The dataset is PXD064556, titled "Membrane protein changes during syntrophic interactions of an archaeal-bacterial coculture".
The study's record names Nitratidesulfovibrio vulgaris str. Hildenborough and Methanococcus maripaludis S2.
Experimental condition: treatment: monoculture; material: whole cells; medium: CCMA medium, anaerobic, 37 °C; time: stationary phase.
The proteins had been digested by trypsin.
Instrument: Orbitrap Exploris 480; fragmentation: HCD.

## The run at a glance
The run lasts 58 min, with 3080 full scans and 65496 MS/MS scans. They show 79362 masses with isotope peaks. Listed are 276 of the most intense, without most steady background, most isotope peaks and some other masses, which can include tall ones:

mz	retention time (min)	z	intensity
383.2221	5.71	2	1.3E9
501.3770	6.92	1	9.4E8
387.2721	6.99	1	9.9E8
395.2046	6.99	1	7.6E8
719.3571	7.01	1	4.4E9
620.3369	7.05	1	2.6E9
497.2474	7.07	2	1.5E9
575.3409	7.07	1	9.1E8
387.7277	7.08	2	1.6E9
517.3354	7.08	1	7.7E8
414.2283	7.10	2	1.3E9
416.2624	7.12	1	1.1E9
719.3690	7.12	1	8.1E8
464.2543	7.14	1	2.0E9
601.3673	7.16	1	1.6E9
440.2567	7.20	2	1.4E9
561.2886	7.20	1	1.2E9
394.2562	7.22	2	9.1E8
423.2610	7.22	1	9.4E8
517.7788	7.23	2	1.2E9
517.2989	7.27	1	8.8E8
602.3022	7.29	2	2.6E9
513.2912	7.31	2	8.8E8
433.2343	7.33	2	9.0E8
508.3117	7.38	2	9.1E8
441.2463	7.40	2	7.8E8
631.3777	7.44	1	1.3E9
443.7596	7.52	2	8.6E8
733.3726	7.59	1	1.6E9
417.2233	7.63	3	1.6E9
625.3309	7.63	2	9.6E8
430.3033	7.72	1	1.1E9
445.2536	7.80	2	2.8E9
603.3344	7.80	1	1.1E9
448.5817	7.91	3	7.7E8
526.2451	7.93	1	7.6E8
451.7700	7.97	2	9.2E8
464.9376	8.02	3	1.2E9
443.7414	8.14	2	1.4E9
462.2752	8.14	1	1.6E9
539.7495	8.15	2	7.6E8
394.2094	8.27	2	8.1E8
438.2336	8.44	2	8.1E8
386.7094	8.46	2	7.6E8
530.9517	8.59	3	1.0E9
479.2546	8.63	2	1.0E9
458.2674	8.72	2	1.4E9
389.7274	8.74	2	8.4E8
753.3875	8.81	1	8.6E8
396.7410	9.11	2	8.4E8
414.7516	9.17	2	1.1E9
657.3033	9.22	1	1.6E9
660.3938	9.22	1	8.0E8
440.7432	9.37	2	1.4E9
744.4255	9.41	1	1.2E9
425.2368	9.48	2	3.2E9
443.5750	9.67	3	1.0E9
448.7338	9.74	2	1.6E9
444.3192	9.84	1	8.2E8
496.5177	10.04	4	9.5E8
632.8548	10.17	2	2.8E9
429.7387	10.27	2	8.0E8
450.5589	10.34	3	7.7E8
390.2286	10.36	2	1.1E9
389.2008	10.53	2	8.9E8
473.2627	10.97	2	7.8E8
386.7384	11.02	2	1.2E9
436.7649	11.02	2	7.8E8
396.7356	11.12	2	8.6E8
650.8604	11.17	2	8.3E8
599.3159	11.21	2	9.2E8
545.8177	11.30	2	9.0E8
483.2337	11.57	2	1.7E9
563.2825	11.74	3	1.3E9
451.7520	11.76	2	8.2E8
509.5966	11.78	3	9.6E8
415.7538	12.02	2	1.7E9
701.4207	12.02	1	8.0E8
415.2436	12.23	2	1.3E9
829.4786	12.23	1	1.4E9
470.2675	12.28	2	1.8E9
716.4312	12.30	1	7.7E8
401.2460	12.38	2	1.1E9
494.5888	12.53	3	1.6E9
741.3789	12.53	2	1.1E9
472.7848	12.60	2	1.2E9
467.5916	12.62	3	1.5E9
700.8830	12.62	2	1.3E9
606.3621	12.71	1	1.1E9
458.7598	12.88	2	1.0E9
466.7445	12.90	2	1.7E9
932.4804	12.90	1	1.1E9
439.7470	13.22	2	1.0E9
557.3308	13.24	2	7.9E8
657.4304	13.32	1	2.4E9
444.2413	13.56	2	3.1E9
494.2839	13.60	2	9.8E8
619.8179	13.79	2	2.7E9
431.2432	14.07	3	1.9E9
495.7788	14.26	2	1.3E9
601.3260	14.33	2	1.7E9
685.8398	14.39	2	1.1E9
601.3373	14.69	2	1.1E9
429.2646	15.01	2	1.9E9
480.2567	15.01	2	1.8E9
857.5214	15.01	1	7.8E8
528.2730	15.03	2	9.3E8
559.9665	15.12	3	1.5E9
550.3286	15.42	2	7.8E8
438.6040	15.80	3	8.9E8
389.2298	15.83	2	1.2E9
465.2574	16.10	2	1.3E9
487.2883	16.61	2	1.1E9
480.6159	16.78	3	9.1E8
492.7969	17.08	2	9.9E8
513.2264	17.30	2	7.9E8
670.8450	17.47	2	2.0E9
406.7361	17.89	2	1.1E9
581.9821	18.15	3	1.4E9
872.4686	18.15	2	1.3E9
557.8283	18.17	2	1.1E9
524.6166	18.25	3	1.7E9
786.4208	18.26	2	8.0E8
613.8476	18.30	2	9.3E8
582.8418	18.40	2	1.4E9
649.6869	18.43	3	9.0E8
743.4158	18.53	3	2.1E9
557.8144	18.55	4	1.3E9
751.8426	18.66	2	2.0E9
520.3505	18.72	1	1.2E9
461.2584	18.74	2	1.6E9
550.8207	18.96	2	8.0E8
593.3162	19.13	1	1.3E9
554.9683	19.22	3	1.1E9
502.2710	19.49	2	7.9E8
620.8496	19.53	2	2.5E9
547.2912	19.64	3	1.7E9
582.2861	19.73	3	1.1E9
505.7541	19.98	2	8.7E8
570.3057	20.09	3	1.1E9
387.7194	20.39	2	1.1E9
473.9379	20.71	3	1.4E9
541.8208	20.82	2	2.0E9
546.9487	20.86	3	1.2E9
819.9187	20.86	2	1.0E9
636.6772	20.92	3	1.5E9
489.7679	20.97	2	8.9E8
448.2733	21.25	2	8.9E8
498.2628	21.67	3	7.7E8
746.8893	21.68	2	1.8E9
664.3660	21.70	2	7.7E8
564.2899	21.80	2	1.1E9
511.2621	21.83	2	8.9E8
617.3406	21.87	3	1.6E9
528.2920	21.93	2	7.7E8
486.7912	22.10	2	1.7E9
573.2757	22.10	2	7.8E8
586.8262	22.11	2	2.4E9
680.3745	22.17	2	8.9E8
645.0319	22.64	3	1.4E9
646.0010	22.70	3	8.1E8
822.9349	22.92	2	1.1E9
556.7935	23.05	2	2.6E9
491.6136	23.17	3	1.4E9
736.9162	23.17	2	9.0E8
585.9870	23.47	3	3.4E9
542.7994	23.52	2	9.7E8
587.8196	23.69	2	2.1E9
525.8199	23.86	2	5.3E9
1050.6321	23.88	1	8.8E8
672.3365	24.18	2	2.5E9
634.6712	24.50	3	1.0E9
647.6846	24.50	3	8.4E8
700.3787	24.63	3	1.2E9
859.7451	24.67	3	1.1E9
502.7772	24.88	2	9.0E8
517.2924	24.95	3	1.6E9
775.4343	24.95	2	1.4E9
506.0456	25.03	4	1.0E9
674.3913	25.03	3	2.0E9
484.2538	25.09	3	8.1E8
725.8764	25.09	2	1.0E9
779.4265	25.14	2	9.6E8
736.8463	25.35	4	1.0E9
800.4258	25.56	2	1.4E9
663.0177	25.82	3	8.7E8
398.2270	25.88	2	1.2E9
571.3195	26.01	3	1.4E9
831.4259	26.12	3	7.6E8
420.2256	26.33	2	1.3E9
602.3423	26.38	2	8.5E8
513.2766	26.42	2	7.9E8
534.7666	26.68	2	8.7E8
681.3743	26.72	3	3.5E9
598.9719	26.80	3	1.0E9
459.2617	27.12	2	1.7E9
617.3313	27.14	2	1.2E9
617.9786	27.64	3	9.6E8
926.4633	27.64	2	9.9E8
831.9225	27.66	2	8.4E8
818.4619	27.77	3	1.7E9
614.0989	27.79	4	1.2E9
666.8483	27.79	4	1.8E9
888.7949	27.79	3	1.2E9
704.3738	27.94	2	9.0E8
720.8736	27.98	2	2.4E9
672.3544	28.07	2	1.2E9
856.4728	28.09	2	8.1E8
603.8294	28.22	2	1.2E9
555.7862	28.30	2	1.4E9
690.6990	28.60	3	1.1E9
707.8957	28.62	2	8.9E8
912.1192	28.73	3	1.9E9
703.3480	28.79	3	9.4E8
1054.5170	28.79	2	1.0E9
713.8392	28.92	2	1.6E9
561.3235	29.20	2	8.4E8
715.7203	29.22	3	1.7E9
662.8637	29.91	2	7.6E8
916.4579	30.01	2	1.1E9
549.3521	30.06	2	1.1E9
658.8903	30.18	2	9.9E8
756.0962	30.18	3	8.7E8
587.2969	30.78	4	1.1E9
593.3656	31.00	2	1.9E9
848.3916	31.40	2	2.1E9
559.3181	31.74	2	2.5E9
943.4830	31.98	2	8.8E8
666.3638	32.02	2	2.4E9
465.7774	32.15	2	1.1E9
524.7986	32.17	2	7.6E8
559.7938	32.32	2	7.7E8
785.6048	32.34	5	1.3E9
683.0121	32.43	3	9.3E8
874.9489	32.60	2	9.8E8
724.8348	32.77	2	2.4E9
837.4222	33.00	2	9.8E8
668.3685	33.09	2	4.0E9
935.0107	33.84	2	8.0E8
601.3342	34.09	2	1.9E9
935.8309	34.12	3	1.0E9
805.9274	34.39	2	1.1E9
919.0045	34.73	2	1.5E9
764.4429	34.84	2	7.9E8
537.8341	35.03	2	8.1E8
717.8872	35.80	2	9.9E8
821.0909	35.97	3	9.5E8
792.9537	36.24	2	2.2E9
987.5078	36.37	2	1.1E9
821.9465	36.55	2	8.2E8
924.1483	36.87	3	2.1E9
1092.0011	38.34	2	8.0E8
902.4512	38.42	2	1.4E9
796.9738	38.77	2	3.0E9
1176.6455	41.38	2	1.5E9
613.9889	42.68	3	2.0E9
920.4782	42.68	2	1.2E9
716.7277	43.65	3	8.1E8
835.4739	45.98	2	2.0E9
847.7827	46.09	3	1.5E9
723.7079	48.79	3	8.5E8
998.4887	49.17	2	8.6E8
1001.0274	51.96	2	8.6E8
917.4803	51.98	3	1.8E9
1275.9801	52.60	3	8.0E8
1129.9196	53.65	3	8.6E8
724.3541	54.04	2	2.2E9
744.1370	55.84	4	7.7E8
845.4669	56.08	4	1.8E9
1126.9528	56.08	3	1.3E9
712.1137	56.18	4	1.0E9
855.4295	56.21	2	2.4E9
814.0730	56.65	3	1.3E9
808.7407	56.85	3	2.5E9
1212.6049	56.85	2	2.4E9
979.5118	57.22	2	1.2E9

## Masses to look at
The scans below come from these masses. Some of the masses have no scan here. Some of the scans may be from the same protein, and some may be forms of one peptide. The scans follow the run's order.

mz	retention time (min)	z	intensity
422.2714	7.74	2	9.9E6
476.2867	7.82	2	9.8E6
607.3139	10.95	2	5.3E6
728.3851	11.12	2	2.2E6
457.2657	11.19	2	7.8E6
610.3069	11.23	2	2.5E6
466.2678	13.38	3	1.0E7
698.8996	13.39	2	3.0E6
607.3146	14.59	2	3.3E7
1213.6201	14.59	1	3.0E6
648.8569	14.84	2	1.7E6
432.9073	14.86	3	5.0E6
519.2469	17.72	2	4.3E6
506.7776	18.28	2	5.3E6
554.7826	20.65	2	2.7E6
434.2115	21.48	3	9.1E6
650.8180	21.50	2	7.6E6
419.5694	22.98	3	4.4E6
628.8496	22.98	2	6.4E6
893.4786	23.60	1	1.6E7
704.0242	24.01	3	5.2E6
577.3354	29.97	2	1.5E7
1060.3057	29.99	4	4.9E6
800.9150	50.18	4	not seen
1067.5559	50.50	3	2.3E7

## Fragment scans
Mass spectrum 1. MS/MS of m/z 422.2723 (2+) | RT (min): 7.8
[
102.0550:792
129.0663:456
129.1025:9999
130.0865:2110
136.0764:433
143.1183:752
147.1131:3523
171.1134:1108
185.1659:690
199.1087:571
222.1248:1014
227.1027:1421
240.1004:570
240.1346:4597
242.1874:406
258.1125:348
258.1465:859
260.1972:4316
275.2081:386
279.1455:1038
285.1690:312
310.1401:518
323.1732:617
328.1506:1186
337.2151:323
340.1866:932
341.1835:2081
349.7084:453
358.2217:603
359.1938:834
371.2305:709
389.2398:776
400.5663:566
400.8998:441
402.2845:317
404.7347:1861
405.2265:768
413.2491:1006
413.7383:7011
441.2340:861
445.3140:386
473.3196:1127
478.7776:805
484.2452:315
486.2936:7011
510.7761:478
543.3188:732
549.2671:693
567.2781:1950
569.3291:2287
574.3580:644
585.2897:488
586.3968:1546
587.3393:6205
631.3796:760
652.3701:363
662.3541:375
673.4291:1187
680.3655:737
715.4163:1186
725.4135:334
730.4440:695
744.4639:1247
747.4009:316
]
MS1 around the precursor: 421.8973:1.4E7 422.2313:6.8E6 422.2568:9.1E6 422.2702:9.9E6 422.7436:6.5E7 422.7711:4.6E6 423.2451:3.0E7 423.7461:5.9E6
Candidates:
  VAVEVAKK	very high
Peaks accounted for:
mz,ion
129.1025,y1-18
147.1131,y1
569.3291,b6
130.0865,y1-17
744.4639,y7
673.4291,y6
171.1134,b2
102.0550,E immonium
143.1183,a2
574.3580,y5
242.1874,a3
275.2081,y2
445.3140,y4
337.2151,y6(2+)

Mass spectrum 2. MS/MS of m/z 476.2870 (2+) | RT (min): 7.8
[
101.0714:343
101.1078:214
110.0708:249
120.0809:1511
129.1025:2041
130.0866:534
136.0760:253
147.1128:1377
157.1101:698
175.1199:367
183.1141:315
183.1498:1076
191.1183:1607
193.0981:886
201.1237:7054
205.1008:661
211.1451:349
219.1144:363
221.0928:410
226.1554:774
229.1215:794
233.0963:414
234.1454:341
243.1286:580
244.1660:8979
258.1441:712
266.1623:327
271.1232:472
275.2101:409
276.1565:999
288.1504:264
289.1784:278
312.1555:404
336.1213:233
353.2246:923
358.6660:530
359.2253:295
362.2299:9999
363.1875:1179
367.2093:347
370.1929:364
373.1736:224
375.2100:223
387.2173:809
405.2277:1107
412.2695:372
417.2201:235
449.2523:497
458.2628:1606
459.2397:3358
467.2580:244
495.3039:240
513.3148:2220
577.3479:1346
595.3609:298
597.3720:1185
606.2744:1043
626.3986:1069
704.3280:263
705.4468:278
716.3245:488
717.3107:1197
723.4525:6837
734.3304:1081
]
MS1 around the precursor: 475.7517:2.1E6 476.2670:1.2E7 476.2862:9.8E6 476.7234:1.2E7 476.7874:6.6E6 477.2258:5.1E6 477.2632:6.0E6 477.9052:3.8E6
Candidates:
  DIPITHKK	very high
Peaks accounted for:
mz,ion
362.2299,y6(2+)
201.1237,a2
723.4525,y6
513.3148,y4
129.1025,y1-18
147.1128,y1
577.3479,PITHK internal
183.1498,IP-28 internal
626.3986,y5
353.2246,y6-18(2+)
229.1215,b2
130.0866,y1-17
449.2523,PITH internal
275.2101,y2
412.2695,y3
211.1451,IP internal
367.2093,THK internal
266.1623,HK internal
705.4468,y6-18
110.0708,H immonium
495.3039,y4-18
101.1078,K immonium

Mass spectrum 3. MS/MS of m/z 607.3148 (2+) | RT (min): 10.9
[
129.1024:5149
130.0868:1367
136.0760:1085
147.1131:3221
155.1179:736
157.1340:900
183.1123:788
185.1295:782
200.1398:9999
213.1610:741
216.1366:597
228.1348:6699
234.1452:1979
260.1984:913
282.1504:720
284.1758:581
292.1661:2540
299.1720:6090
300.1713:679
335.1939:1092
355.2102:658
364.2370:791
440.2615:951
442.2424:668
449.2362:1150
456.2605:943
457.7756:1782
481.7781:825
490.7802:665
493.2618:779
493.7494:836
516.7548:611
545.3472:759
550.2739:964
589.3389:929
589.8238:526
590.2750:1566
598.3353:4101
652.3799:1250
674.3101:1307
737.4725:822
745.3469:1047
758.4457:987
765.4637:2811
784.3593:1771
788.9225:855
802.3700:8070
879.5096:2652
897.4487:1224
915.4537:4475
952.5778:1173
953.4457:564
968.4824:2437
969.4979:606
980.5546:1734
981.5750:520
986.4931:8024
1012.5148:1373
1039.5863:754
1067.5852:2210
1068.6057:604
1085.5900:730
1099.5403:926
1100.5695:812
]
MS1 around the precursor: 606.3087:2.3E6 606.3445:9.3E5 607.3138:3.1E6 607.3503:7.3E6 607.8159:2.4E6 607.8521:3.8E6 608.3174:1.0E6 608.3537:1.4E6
Candidates: no peptide assigned

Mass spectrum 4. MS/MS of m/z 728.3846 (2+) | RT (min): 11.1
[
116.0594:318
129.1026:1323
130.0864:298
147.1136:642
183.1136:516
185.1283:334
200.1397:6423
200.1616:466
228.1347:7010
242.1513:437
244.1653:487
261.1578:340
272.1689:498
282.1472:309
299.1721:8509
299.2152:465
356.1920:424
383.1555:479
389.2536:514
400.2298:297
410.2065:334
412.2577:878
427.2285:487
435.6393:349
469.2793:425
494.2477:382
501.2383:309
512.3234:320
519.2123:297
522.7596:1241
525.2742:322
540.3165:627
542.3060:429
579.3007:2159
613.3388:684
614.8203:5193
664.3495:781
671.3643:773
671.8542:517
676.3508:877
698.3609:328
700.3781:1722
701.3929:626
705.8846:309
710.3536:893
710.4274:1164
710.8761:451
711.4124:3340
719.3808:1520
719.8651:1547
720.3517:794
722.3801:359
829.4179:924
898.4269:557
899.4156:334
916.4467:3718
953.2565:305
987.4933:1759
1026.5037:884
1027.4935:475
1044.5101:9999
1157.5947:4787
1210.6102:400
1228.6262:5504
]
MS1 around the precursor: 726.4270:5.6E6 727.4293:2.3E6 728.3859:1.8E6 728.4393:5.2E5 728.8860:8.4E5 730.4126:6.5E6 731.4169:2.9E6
Candidates:
  NIALGASESAH[Oxidation]KNK	high
Peaks accounted for:
mz,ion
1044.5101,y10
299.1721,b3
228.1347,b2
200.1397,a2
1228.6262,y12
614.8203,y12(2+)
1157.5947,y11
916.4467,y8
579.3007,y11(2+)
987.4933,y9
700.3781,y6
719.8651,precursor-17(2+)
719.3808,precursor-18(2+)
129.1026,y1-18
522.7596,y10(2+)
829.4179,y7
1026.5037,y10-18
412.2577,b4
671.3643,y13(2+)
613.3388,y5
147.1136,y1
540.3165,b6
389.2536,y3
1027.4935,y10-17
242.1513,ALG internal
542.3060,y4
469.2793,b5
1210.6102,y12-18
494.2477,y9(2+)
261.1578,y2
185.1283,IA internal
899.4156,y8-17
525.2742,y4-17
512.3234,a6
282.1472,b3-17
130.0864,y1-17

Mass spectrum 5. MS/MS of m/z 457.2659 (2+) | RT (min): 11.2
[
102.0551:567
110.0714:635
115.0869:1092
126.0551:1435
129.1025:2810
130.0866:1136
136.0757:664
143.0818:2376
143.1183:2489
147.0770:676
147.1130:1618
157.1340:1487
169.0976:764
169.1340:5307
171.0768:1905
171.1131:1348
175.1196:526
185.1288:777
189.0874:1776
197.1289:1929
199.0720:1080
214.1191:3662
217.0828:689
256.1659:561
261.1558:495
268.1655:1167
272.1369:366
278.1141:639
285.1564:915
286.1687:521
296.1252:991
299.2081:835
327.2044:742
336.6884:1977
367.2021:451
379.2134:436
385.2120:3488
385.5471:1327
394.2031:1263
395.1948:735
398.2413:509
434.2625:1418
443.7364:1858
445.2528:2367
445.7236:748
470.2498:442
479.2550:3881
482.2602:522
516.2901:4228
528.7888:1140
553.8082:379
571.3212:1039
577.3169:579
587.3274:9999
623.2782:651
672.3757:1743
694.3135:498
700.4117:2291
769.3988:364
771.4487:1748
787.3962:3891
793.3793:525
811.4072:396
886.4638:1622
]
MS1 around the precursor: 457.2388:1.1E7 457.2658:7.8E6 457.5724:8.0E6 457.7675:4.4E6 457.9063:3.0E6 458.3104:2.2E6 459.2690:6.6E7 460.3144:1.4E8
Candidates:
  AAAIAAGVNR	very high
Peaks accounted for:
mz,ion
587.3274,y6
516.2901,y5
214.1191,b3
143.0818,b2
445.2528,y4
700.4117,y7
771.4487,y8
115.0869,a2
299.2081,a4
327.2044,b4
256.1659,AAI internal
175.1196,y1
398.2413,b5
272.1369,y2-17
Probably mixed in: ESPVAVDTHSTVK [z=3] - y1 147.1130, b2 217.0828, y4 434.2625, y5 571.3212, y7 787.3962, y8 886.4638

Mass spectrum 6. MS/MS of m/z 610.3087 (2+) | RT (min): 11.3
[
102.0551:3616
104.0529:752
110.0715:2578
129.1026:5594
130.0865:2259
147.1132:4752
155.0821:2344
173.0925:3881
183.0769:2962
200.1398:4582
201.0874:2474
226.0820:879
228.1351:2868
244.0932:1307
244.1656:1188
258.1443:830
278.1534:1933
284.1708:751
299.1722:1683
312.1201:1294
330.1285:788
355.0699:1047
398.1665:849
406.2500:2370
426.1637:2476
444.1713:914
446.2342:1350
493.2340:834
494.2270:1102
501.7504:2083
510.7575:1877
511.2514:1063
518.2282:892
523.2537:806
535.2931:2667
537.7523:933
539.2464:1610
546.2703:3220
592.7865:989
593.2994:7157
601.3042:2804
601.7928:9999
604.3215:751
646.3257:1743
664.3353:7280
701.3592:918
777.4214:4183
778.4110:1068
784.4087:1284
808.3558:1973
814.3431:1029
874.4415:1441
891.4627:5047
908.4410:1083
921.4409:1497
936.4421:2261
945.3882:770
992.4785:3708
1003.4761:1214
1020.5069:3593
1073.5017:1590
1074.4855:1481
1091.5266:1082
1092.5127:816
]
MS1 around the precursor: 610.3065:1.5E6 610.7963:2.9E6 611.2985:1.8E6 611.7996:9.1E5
Candidates:
  NIALGASESAHK and a sodium ion in place of a proton (+21.982 Da), position not fixed by the fragments	low
Peaks accounted for:
mz,ion
601.7928,precursor-17(2+)
129.1026,y1-18
147.1132,y1
200.1398,a2
992.4785,y10
228.1351,b2
601.3042,precursor-18(2+)
110.0715,H immonium
936.4421,b10
130.0865,y1-17
808.3558,y8
299.1722,b3
1073.5017,b11
921.4409,y9
908.4410,a10
284.1708,y2

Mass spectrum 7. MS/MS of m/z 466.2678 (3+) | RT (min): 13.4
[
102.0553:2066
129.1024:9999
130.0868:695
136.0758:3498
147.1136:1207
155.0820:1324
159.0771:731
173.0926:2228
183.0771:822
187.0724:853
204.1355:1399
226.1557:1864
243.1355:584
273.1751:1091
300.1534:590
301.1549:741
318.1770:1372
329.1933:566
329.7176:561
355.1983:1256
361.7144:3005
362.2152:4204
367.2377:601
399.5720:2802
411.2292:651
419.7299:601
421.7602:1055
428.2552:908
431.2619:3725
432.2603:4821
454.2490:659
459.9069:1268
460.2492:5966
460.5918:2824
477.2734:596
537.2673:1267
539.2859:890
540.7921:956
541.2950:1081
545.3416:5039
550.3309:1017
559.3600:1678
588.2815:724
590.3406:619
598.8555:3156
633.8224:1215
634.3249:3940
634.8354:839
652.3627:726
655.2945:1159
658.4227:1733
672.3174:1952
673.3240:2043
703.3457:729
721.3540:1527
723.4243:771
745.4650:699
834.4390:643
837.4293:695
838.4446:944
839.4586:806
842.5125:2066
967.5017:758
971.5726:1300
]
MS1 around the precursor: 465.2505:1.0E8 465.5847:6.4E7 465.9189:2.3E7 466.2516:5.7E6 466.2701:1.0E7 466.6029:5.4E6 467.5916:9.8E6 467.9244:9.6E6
Candidates:
  EAPKEPSLLERK	very high
Peaks accounted for:
mz,ion
129.1024,y1-18
545.3416,y4
432.2603,y3
634.3249,b6-18
598.8555,y10(2+)
460.5918,precursor-17(3+)
399.5720,y10(3+)
173.0926,a2
102.0553,a1
842.5125,y7
658.4227,y5
721.3540,b7-18
537.2673,b5-18
355.1983,PKE internal
147.1136,y1
273.1751,y4(2+)
421.7602,y7(2+)
550.3309,y9(2+)
539.2859,PKEPS internal
183.0771,b2-18
745.4650,y6
130.0868,y1-17
834.4390,b8-18
590.3406,y10-17(2+)
477.2734,y8-18(2+)
329.7176,y5(2+)
Probably mixed in: KGELEDYKLNGK [z=3] - y2 204.1355, y3 318.1770, b4 428.2552, y4 431.2619, y5 559.3600

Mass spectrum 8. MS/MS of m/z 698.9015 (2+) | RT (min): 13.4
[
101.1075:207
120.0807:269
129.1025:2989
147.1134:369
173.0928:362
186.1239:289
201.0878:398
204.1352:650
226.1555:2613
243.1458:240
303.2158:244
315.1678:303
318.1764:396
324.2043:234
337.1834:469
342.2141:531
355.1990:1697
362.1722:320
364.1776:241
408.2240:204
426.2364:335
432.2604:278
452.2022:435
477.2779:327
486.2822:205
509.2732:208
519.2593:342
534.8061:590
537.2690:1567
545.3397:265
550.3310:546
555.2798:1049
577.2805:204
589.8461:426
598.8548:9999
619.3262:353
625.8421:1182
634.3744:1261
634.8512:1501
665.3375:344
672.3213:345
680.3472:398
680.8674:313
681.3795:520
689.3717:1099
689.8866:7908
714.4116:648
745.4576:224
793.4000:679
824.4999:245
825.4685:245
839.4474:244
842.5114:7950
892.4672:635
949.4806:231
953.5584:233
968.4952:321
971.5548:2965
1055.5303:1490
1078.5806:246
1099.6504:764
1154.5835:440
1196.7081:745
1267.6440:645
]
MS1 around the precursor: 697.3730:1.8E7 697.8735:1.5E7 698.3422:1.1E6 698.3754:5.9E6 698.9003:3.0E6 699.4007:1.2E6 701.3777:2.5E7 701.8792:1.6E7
The same neutral mass as scan 7, in a different charge state and at about the same time. Recurring here: that scan's y1, y3, y4, y6, y7, y9(2+) and y10(2+).
Candidates:
  EAPKEPSLLERK	high
Peaks accounted for:
mz,ion
598.8548,y10(2+)
842.5114,y7
689.8866,precursor-18(2+)
129.1025,y1-18
971.5548,y8
226.1555,PK internal
355.1990,PKE internal
537.2690,b5-18
634.3744,y11(2+)
625.8421,b11(2+)
555.2798,b5
1099.6504,y9
1196.7081,y10
550.3310,y9(2+)
589.8461,y10-18(2+)
201.0878,b2
147.1134,y1
173.0928,a2
426.2364,b4
477.2779,y8-18(2+)
432.2604,y3
545.3397,y4
824.4999,y7-18
303.2158,y2
745.4576,y6
101.1075,K immonium
486.2822,y8(2+)
408.2240,b4-18

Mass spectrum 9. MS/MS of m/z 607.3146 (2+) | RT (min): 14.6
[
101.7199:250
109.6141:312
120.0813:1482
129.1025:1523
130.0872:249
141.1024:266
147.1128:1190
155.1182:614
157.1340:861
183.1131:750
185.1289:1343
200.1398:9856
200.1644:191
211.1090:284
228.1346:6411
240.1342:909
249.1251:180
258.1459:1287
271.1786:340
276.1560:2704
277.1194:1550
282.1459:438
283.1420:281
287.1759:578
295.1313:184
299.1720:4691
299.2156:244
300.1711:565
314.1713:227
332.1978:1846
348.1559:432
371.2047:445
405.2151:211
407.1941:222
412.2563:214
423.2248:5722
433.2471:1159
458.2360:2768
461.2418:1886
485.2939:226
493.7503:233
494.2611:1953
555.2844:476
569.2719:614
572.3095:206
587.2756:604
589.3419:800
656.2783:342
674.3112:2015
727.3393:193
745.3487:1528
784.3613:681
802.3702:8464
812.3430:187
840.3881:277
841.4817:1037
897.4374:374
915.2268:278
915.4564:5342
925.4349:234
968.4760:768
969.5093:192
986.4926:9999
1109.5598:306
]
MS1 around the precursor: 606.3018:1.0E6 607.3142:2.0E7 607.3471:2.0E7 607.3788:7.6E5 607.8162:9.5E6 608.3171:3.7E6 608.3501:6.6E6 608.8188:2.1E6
Compared with scan 4, this peptide measures about 242.14 Da lighter. Recurring here: that scan's b2, b3, b4 and y1. Moved by the same mass: scan 4's y4 to 300.1711 (y2 here), y5 to 371.2047 (y3 here), y6 to 458.2360 (y4 here), y7 to 587.2756 (y5 here), y8 to 674.3112 (y6 here).
Candidates:
  NIALGASESAH[Oxidation]K	high
Peaks accounted for:
mz,ion
986.4926,y10
200.1398,a2
802.3702,y8
228.1346,b2
915.4564,y9
299.1720,b3
458.2360,y4
674.3112,y6
745.3487,y7
129.1025,y1-18
185.1289,IA internal
147.1128,y1
157.1340,IA-28 internal
968.4760,y10-18
784.3613,y8-18
569.2719,y5-18
587.2756,y5
300.1711,y2
371.2047,y3
282.1459,b3-17
897.4374,b10-17
271.1786,a3
211.1090,b2-17
283.1420,y2-17
130.0872,y1-17
493.7503,y10(2+)
412.2563,b4
727.3393,y7-18

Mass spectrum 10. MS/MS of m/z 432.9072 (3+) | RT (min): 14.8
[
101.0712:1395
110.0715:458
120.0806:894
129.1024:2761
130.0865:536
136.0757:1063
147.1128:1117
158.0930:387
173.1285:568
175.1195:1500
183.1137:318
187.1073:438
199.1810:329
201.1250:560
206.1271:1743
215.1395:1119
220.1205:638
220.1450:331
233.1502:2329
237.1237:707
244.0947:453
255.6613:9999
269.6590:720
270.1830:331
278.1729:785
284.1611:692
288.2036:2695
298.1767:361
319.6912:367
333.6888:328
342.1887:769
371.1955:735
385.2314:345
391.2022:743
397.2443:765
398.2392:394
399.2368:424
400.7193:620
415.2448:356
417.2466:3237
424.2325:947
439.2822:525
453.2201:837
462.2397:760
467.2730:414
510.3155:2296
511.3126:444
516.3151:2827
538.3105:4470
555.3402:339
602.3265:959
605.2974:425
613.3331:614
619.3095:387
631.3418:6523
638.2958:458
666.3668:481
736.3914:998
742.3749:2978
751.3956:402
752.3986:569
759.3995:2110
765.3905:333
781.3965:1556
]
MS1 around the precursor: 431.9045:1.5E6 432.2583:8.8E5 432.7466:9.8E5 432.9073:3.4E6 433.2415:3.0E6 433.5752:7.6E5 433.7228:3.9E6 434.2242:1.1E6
Candidates:
  AGRGPVQDVEIR	very high
Peaks accounted for:
mz,ion
631.3418,y5
538.3105,b6
417.2466,y3
742.3749,y6-17
516.3151,y4
288.2036,y2
510.3155,a6
759.3995,y6
781.3965,b8
175.1195,y1
101.0712,a2
342.1887,b4
391.2022,b8(2+)
371.1955,y6-18(2+)
269.6590,b6(2+)
613.3331,y11(2+)
666.3668,b7
244.0947,QD internal
399.2368,y3-18
158.0930,y1-17
333.6888,b7(2+)

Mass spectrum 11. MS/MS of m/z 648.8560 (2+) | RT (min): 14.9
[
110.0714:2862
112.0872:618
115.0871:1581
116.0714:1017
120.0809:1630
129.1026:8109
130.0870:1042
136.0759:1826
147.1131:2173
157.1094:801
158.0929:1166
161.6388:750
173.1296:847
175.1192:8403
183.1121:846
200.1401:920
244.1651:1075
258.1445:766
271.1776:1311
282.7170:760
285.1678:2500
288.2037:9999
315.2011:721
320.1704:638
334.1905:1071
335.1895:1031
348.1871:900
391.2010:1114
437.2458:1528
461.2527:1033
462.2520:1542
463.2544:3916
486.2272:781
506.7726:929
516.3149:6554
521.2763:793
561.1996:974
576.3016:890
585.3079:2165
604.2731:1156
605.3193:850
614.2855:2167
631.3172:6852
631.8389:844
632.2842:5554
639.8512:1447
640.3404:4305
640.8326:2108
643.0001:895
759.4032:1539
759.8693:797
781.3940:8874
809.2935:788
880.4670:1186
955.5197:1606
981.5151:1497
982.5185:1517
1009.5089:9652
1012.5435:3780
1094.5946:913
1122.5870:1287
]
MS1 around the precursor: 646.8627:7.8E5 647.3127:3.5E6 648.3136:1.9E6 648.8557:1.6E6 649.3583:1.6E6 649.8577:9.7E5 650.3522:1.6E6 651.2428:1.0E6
The same neutral mass as scan 10, at another charge and at about the same time. The peaks in common include scan 10's b8, b8(2+), y1, y2, y4 and y6.
Candidates:
  AGRGPVQDVEIR	very high
Peaks accounted for:
mz,ion
288.2037,y2
1009.5089,b10
781.3940,b8
175.1192,y1
516.3149,y4
640.3404,precursor-17(2+)
1012.5435,y9
285.1678,b3
955.5197,y8
759.4032,y6
982.5185,a10 M+1
981.5151,a10
639.8512,precursor-18(2+)
271.1776,y2-17
1122.5870,b11
880.4670,b9
158.0929,y1-17
391.2010,b8(2+)
506.7726,y9(2+)
1094.5946,a11
157.1094,y1-18
521.2763,b6-17
112.0872,R-17 immonium

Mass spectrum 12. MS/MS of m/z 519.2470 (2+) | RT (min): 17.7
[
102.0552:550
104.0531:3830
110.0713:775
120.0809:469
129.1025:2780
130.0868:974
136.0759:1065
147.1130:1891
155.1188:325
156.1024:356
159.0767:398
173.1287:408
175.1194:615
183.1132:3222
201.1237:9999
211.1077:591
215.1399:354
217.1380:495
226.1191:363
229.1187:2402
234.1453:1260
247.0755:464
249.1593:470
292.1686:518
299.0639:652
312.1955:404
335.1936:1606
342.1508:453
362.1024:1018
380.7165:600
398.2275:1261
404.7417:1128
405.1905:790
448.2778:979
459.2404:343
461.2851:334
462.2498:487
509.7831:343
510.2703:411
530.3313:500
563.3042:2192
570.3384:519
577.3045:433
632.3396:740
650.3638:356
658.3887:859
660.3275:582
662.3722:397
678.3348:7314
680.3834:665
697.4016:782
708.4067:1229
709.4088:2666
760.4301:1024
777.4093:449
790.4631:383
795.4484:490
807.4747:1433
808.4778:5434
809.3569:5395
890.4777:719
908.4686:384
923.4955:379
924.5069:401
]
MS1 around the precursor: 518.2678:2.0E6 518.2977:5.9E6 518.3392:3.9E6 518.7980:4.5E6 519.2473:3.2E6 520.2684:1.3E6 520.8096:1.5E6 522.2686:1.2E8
Candidates:
  EVMDDLTSK	very high
Peaks accounted for:
mz,ion
201.1237,a2
678.3348,y6
104.0531,M immonium
129.1025,y1-18
229.1187,b2
563.3042,y5
147.1130,y1
335.1936,y3
234.1453,y2
362.1024,MDD internal
448.2778,y4
130.0868,y1-17
405.1905,y7(2+)
211.1077,b2-18
660.3275,y6-18
102.0552,a1
247.0755,MD internal
342.1508,b3-18
215.1399,LT internal

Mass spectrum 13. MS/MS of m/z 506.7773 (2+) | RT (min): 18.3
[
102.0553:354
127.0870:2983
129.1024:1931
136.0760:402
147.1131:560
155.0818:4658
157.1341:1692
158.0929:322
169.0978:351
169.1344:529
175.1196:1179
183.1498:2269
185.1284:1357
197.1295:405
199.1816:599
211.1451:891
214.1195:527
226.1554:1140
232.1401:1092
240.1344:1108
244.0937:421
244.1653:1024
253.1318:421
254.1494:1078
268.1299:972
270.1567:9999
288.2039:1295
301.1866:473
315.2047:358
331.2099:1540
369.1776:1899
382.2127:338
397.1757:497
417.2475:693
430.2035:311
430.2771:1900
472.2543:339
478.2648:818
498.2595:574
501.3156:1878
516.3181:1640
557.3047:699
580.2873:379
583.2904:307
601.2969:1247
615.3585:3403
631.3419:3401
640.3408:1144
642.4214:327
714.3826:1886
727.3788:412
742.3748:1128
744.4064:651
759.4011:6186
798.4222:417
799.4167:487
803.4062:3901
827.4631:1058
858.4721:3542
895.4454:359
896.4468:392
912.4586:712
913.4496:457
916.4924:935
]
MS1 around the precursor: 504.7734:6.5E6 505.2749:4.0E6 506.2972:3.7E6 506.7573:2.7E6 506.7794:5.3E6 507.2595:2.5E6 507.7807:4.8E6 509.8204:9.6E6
Relative to scan 11, the neutral mass is about 284.16 Da lighter. Shared peaks include that scan's y1, y2, y4 and y6.
Candidates:
  GPVQDVEIR	very high
Peaks accounted for:
mz,ion
759.4011,y6
155.0818,b2
858.4721,y7
631.3419,y5
127.0870,a2
516.3181,y4
288.2039,y2
175.1196,y1
226.1554,a3
742.3748,y6-17
254.1494,b3
478.2648,y8(2+)
417.2475,y3
498.2595,precursor-17(2+)
102.0553,E immonium
382.2127,b4
158.0929,y1-17

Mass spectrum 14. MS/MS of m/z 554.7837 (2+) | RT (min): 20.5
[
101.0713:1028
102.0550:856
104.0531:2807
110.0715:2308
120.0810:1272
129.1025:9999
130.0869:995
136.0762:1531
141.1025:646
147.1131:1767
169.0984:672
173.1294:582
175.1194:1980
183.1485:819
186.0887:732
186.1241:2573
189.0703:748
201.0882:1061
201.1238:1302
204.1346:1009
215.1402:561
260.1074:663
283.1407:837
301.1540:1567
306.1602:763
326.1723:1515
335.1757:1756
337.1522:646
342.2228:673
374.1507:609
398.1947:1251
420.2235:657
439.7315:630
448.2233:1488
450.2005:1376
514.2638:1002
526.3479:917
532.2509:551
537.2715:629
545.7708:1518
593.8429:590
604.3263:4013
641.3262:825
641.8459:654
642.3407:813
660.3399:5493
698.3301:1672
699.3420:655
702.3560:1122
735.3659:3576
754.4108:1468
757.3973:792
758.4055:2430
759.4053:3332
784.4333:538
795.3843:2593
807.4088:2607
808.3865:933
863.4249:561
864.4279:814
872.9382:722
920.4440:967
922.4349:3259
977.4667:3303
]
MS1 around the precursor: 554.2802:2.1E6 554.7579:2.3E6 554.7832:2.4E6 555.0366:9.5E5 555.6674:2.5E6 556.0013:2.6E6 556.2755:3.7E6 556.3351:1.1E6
Candidates:
  GKDFPIDMGK via the M+1 peak	very high
Peaks accounted for:
mz,ion
129.1025,y1-18
660.3399,y6
922.4349,y8
104.0531,M immonium
807.4088,y7
186.1241,b2
147.1131,y1
335.1757,y3
301.1540,b3
545.7708,precursor-17(2+)
326.1723,PID internal
448.2233,b4
450.2005,y4
120.0810,F immonium
204.1346,y2
130.0869,y1-17
283.1407,b3-18
641.3262,b6-17
169.0984,b2-17
420.2235,a4

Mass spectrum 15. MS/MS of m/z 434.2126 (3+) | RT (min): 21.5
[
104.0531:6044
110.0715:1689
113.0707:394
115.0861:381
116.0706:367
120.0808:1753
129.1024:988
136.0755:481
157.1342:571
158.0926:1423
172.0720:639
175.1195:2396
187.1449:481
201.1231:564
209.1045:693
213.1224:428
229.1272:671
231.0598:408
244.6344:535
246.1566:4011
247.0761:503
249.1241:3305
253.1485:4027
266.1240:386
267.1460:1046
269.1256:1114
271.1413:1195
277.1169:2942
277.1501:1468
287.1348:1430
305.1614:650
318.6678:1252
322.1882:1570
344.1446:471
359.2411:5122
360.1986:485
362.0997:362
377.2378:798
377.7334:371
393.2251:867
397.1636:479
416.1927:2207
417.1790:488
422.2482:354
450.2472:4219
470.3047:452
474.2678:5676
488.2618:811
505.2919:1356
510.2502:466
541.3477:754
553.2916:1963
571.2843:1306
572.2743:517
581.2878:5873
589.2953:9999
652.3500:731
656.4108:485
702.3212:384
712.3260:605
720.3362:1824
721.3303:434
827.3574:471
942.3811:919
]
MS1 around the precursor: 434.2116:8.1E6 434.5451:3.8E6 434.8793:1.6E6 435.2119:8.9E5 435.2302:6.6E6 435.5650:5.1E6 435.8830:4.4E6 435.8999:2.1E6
Candidates:
  ALHAGMMDDLAR	very high
Peaks accounted for:
mz,ion
589.2953,y5
104.0531,M immonium
581.2878,b6
474.2678,y4
359.2411,y3
450.2472,b5
246.1566,y2
175.1195,y1
553.2916,a6
720.3362,y6
110.0715,H immonium
322.1882,b3
158.0926,y1-17
571.2843,y5-18
942.3811,b9
393.2251,b4
209.1045,HA internal
229.1272,y2-17
712.3260,b7
157.1342,a2
572.2743,y5-17
247.0761,MD internal
397.1636,HAGM internal
344.1446,DDL internal
827.3574,b8
231.0598,DD internal
266.1240,HAG internal
702.3212,y6-18
362.0997,MDD internal

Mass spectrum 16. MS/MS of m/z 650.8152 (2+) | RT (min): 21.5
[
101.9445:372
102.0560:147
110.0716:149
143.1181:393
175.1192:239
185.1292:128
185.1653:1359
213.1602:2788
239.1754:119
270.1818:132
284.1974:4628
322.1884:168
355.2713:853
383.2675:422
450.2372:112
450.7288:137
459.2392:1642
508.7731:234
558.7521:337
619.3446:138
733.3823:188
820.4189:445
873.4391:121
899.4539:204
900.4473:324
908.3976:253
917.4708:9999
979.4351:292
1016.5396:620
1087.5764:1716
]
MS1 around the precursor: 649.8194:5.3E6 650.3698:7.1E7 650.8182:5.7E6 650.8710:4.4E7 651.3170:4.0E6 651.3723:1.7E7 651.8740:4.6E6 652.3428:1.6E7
Candidates:
  ALHAGMMDDLAR	high
Peaks accounted for:
mz,ion
558.7521,y10(2+)
979.4351,y9
908.3976,y8
175.1192,y1
322.1884,b3
110.0716,H immonium
185.1292,b2
Probably mixed in: VLAVPSNTTIER [z=2] - b2 213.1602, b3 284.1974, b4 383.2675, y5 619.3446, y6 733.3823, y7 820.4189, y8 917.4708, y9 1016.5396, y10 1087.5764

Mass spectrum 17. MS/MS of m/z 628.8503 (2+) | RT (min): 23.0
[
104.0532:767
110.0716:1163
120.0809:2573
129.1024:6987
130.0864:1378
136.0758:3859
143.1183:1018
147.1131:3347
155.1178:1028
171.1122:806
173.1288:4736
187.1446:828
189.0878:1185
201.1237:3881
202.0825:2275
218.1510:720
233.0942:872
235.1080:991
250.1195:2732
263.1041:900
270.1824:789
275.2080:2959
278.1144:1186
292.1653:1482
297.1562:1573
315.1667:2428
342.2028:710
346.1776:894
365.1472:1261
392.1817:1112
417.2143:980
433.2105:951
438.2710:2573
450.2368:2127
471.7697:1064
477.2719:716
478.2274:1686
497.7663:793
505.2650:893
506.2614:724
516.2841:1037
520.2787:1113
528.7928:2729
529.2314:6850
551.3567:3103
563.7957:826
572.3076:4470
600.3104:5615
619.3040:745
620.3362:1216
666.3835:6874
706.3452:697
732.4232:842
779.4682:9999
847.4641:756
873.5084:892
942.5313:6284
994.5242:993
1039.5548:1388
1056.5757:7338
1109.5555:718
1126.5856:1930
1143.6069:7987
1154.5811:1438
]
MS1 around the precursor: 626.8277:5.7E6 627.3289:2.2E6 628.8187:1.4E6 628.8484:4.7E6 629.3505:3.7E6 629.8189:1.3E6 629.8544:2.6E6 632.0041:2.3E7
Candidates:
  LSNYIDLYKK	very high
Peaks accounted for:
mz,ion
779.4682,y6
1143.6069,y9
1056.5757,y8
129.1024,y1-18
666.3835,y5
942.5313,y7
173.1288,a2
572.3076,y9(2+)
201.1237,b2
136.0758,Y immonium
147.1131,y1
551.3567,y4
275.2080,y2
250.1195,NY-28 internal
528.7928,y8(2+)
438.2710,y3
315.1667,b3
202.0825,SN internal
450.2368,a4
1126.5856,y9-17
478.2274,b4
297.1562,b3-18
292.1653,YK internal
1039.5548,y8-17
130.0864,y1-17
365.1472,SNY internal
620.3362,precursor-17(2+)
278.1144,NY internal
520.2787,y8-17(2+)
392.1817,YID internal
471.7697,y7(2+)
505.2650,YIDL internal
563.7957,y9-17(2+)
342.2028,IDL internal
706.3452,b6

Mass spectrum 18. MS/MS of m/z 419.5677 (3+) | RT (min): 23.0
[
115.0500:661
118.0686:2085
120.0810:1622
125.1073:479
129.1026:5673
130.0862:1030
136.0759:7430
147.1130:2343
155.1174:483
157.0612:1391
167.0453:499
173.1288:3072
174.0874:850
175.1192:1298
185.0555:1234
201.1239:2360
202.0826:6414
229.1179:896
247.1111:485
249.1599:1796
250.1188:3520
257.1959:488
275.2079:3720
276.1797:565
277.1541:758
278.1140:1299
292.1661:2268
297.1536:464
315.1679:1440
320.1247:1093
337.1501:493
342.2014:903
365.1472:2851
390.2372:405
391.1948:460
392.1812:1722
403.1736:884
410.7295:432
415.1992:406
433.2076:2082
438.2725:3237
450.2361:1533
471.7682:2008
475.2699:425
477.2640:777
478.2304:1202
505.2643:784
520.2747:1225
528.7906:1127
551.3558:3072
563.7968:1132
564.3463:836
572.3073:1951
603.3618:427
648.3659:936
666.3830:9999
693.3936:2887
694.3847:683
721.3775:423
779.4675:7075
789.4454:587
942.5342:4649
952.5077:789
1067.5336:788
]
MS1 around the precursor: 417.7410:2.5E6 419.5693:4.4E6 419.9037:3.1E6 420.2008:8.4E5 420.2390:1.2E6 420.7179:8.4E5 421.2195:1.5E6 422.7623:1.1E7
Same neutral mass as scan 17, in a different charge state and at about the same time. Shared peaks include that scan's y3, y4, y5, y6, y7, y7(2+), y8(2+) and y9(2+).
Candidates:
  LSNYIDLYKK	very high
Peaks accounted for:
mz,ion
666.3830,y5
136.0759,Y immonium
779.4675,y6
202.0826,SN internal
129.1026,y1-18
942.5342,y7
275.2079,y2
250.1188,NY-28 internal
438.2725,y3
173.1288,a2
551.3558,y4
365.1472,SNY internal
201.1239,b2
147.1130,y1
292.1661,YK internal
471.7682,y7(2+)
572.3073,y9(2+)
249.1599,YI-28 internal
392.1812,YID internal
450.2361,a4
315.1679,b3
278.1140,NY internal
520.2747,y8-17(2+)
478.2304,b4
563.7968,y9-17(2+)
528.7906,y8(2+)
130.0862,y1-17
648.3659,y5-18
342.2014,IDL internal
229.1179,ID internal
174.0874,SN-28 internal
505.2643,YIDL internal
277.1541,YI internal
276.1797,y4(2+)
257.1959,y2-18
297.1536,b3-18
390.2372,y6(2+)

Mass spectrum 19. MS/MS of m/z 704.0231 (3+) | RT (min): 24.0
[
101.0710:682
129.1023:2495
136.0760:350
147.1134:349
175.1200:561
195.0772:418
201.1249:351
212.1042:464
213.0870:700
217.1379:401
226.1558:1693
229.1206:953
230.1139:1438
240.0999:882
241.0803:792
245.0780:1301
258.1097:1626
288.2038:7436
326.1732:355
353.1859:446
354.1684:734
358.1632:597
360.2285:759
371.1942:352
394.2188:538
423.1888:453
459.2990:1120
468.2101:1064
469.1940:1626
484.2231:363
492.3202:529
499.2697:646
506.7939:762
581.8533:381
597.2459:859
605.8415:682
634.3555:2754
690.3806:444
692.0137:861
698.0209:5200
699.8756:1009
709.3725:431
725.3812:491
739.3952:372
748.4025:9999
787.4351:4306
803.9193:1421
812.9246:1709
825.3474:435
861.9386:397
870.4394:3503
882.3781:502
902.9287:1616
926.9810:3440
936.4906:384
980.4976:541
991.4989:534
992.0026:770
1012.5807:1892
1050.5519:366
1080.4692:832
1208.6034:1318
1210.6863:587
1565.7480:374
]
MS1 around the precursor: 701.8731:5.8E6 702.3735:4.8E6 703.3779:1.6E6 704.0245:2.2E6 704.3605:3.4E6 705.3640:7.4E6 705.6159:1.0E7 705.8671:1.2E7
Candidates:
  QELDEPMGPTPKPSVTDLR	very high
Peaks accounted for:
mz,ion
748.4025,y14(2+)
288.2038,y2
698.0209,precursor-18(3+)
787.4351,y7
870.4394,y16(2+)
926.9810,y17(2+)
634.3555,y12(2+)
1012.5807,y9
812.9246,y15(2+)
226.1558,PK internal
258.1097,b2
469.1940,b4-17
902.9287,b17-18(2+)
230.1139,a2
803.9193,y15-18(2+)
245.0780,DE internal
468.2101,b4-18
699.8756,y13(2+)
229.1206,LD internal
240.0999,b2-18
1080.4692,b10-18
241.0803,b2-17
992.0026,y18(2+) M+1
506.7939,y9(2+)
354.1684,b3-17
101.0710,a1
605.8415,y11(2+)
358.1632,ELD internal
1210.6863,y11
175.1200,y1
394.2188,y7(2+)
991.4989,y18(2+)
353.1859,b3-18
690.3806,y6
825.3474,b7-18
739.3952,y14-18(2+)
484.2231,PMGPT internal
371.1942,b3
201.1249,VT internal

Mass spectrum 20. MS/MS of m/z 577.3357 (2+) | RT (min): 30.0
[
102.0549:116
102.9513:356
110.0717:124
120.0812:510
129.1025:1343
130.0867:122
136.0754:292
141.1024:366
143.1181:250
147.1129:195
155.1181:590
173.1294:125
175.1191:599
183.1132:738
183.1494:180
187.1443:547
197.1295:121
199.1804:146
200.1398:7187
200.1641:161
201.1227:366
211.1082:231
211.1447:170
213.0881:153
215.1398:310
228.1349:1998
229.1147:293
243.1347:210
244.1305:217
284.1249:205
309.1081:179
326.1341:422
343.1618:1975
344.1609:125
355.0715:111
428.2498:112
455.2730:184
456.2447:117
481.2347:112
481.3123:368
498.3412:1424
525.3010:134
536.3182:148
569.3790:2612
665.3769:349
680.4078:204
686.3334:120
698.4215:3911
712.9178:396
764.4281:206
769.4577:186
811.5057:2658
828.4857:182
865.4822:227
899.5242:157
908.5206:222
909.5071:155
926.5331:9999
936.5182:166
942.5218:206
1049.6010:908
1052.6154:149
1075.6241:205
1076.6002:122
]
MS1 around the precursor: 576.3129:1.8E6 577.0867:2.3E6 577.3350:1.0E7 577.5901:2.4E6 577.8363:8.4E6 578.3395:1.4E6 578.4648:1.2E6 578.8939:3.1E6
Candidates:
  NIDIEAPIIR	very high
Peaks accounted for:
mz,ion
926.5331,y8
200.1398,a2
698.4215,y6
811.5057,y7
569.3790,y5
228.1349,b2
343.1618,b3
498.3412,y4
175.1191,y1
326.1341,b3-17
481.3123,y4-17
215.1398,IE-28 internal
211.1082,b2-17
908.5206,y8-18
243.1347,IE internal
680.4078,y6-18
183.1494,PI-28 internal
211.1447,PI internal
909.5071,y8-17
456.2447,b4
102.0549,E immonium
428.2498,a4

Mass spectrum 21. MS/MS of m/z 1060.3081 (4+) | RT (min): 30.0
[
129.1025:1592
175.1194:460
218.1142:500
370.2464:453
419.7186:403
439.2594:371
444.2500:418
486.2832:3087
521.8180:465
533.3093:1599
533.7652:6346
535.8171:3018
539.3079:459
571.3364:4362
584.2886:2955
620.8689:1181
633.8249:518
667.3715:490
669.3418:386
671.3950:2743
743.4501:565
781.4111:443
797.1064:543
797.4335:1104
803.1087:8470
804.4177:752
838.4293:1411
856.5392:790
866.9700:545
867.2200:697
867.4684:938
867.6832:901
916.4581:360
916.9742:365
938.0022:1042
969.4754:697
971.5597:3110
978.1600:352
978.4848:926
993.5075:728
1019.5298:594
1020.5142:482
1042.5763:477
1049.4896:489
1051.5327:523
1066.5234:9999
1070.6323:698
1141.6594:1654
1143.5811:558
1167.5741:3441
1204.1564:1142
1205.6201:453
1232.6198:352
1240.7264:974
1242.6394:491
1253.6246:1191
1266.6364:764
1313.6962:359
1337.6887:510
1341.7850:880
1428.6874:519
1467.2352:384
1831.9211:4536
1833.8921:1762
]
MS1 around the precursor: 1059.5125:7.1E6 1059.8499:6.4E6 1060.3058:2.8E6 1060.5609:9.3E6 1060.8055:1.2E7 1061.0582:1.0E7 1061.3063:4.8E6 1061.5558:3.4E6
Candidates:
  LSISVGEVSIGRPK[Acetyl]QELDEPMGPTPKPSVTDLRSWDFK	low
  LSISVGEVSIGRPKQELDEPMGPTPK[Acetyl]PSVTDLRSWDFK	very low
Same sequence; the site is what is uncertain.
Fragments explained for the first candidate:
mz,ion
1066.5234,y8
533.7652,y8(2+)
1167.5741,y9
584.2886,y9(2+)
129.1025,y1-18
838.4293,y6
1266.6364,y10
633.8249,y10(2+)
1049.4896,y8-17
1042.5763,b11
781.4111,y13-17(2+)
419.7186,y6(2+)

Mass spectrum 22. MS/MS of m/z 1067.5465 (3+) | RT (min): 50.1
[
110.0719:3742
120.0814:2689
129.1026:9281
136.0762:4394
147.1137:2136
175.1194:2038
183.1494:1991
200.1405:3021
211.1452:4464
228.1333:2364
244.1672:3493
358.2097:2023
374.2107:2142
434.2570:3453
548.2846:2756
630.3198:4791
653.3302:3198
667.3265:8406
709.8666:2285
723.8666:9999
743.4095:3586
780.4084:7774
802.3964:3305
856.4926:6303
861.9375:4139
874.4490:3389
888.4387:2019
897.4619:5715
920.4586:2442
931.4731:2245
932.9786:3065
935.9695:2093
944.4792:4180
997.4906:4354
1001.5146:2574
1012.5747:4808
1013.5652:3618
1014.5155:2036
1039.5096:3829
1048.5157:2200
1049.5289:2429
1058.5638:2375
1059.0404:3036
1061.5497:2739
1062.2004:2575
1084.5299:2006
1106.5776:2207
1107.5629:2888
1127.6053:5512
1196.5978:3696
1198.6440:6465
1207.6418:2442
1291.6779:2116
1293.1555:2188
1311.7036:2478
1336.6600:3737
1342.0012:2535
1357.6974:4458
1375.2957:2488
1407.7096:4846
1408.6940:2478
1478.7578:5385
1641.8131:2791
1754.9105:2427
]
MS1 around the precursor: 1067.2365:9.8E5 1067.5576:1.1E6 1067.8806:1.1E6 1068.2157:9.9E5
Candidates:
  TGETVKGEPAPEHLLYAAETMEEALVSTVK	high
Peaks accounted for:
mz,ion
723.8666,b14(2+)
129.1026,y1-18
667.3265,b13(2+)
780.4084,b15(2+)
897.4619,b17(2+)
1478.7578,y14
1407.7096,y13
136.0762,Y immonium
997.4906,b19(2+)
861.9375,b16(2+)
1039.5096,b20-17(2+)
110.0719,H immonium
1336.6600,y12
1196.5978,b12
434.2570,y4
802.3964,b8
932.9786,b18(2+)
1059.0404,y19-17(2+)
1107.5629,y20-17(2+)
1641.8131,y15
1061.5497,precursor-18(3+)
1207.6418,y11
1049.5289,b11-18
1754.9105,y16
1106.5776,y10
1293.1555,y24(2+)
147.1137,y1
888.4387,b17-18(2+)

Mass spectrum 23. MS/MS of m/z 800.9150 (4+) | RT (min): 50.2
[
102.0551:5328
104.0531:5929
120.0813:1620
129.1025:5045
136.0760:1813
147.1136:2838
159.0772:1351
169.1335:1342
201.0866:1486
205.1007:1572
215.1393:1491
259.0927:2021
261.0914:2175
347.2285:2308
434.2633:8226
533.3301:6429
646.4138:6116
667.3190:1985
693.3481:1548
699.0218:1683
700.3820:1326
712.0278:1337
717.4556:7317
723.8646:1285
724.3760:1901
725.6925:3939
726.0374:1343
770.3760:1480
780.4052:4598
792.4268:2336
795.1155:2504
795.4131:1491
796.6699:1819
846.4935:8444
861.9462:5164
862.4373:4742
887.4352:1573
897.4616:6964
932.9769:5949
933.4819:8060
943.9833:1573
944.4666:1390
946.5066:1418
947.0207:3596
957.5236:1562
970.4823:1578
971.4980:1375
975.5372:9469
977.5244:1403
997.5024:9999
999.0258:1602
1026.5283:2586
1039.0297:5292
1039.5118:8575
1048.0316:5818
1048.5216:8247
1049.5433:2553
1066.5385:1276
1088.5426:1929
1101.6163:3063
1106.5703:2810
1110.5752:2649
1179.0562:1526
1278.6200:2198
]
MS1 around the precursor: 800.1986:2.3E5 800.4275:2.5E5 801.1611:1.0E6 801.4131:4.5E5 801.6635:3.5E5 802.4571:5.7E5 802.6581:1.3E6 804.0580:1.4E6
Same neutral mass as scan 22, in a different charge state and at about the same time. Shared peaks include that scan's b15(2+), b16(2+), b17(2+), b18(2+), b19(2+), y1, y4 and y10.
Candidates:
  TGETVKGEPAPEHLLYAAETMEEALVSTVK	high
Peaks accounted for:
mz,ion
997.5024,b19(2+)
975.5372,y9
1039.5118,b20-17(2+)
846.4935,y8
434.2633,y4
933.4819,b18(2+) M+1
717.4556,y7
897.4616,b17(2+)
533.3301,y5
646.4138,y6
932.9769,b18(2+)
104.0531,M immonium
1048.0316,b20(2+)
102.0551,E immonium
1039.0297,b20-18(2+)
861.9462,b16(2+)
129.1025,y1-18
862.4373,y24(3+)
780.4052,b15(2+)
147.1136,y1
1106.5703,y10
1049.5433,b11-18
347.2285,y3
261.0914,ME internal
259.0927,EE internal
667.3190,b13(2+)
136.0760,Y immonium
699.0218,b20(3+)
970.4823,b10
957.5236,y9-18
201.0866,AE internal
159.0772,b2
712.0278,y19(3+)
723.8646,b14(2+)

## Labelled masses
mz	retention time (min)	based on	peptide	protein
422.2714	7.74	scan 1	VAVEVAKK	cdhA
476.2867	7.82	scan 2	DIPITHKK	cdhA
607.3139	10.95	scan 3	unassigned	-
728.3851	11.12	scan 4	NIALGASESAH[Oxidation]KNK	rps7
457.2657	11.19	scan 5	AAAIAAGVNR	cdhA
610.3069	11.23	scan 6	NIALGASESAHK with a sodium ion in place of a proton (+21.982 Da) (unlocalised) (only a guess)	rps7, if the peptide is right
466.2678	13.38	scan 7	EAPKEPSLLERK	cdhA
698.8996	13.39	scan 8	EAPKEPSLLERK	cdhA
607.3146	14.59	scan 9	NIALGASESAH[Oxidation]K	rps7
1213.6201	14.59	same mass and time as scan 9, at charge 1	NIALGASESAH[Oxidation]K	rps7
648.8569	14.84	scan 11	AGRGPVQDVEIR	cdhA
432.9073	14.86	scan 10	AGRGPVQDVEIR	cdhA
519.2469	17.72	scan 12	EVMDDLTSK	cdhA
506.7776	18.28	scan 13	GPVQDVEIR	cdhA
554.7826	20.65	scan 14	GKDFPIDMGK via the M+1 peak	cdhA
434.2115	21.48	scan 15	ALHAGMMDDLAR	cdhA
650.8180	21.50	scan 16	ALHAGMMDDLAR	cdhA
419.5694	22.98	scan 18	LSNYIDLYKK	cdhA
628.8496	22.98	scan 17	LSNYIDLYKK	cdhA
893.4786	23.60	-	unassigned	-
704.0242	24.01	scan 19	QELDEPMGPTPKPSVTDLR	cdhA
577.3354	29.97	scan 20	NIDIEAPIIR	cdhA
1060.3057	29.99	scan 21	LSISVGEVSIGRPK[Acetyl]QELDEPMGPTPKPSVTDLRSWDFK (only a guess)	a variant or close relative of cdhA, if the peptide is right
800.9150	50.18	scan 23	TGETVKGEPAPEHLLYAAETMEEALVSTVK	cdhA
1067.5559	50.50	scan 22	TGETVKGEPAPEHLLYAAETMEEALVSTVK	cdhA

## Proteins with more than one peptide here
- Scans 1, 2, 5, 7, 8, 10, 11, 12, 13, 14, 15, 16, 17, 18, 19, 20, 22 and 23: 13 peptides of Acetyl-CoA decarbonylase/synthase complex subunit alpha (cdhA, Q6LYK6). These scans cover residues 34-52, 129-148, 194-205, 375-382, 483-494, 629-638, 673-702, 718-727, 745-761 and 767-778 of its 778 residues. Scan 21 may belong here too.
- Scans 4 and 9: 2 peptides of Small ribosomal subunit protein uS7 (rps7, Q6LXI3). These scans cover residues 136-149 of its 188 residues. Scan 6 may belong here too.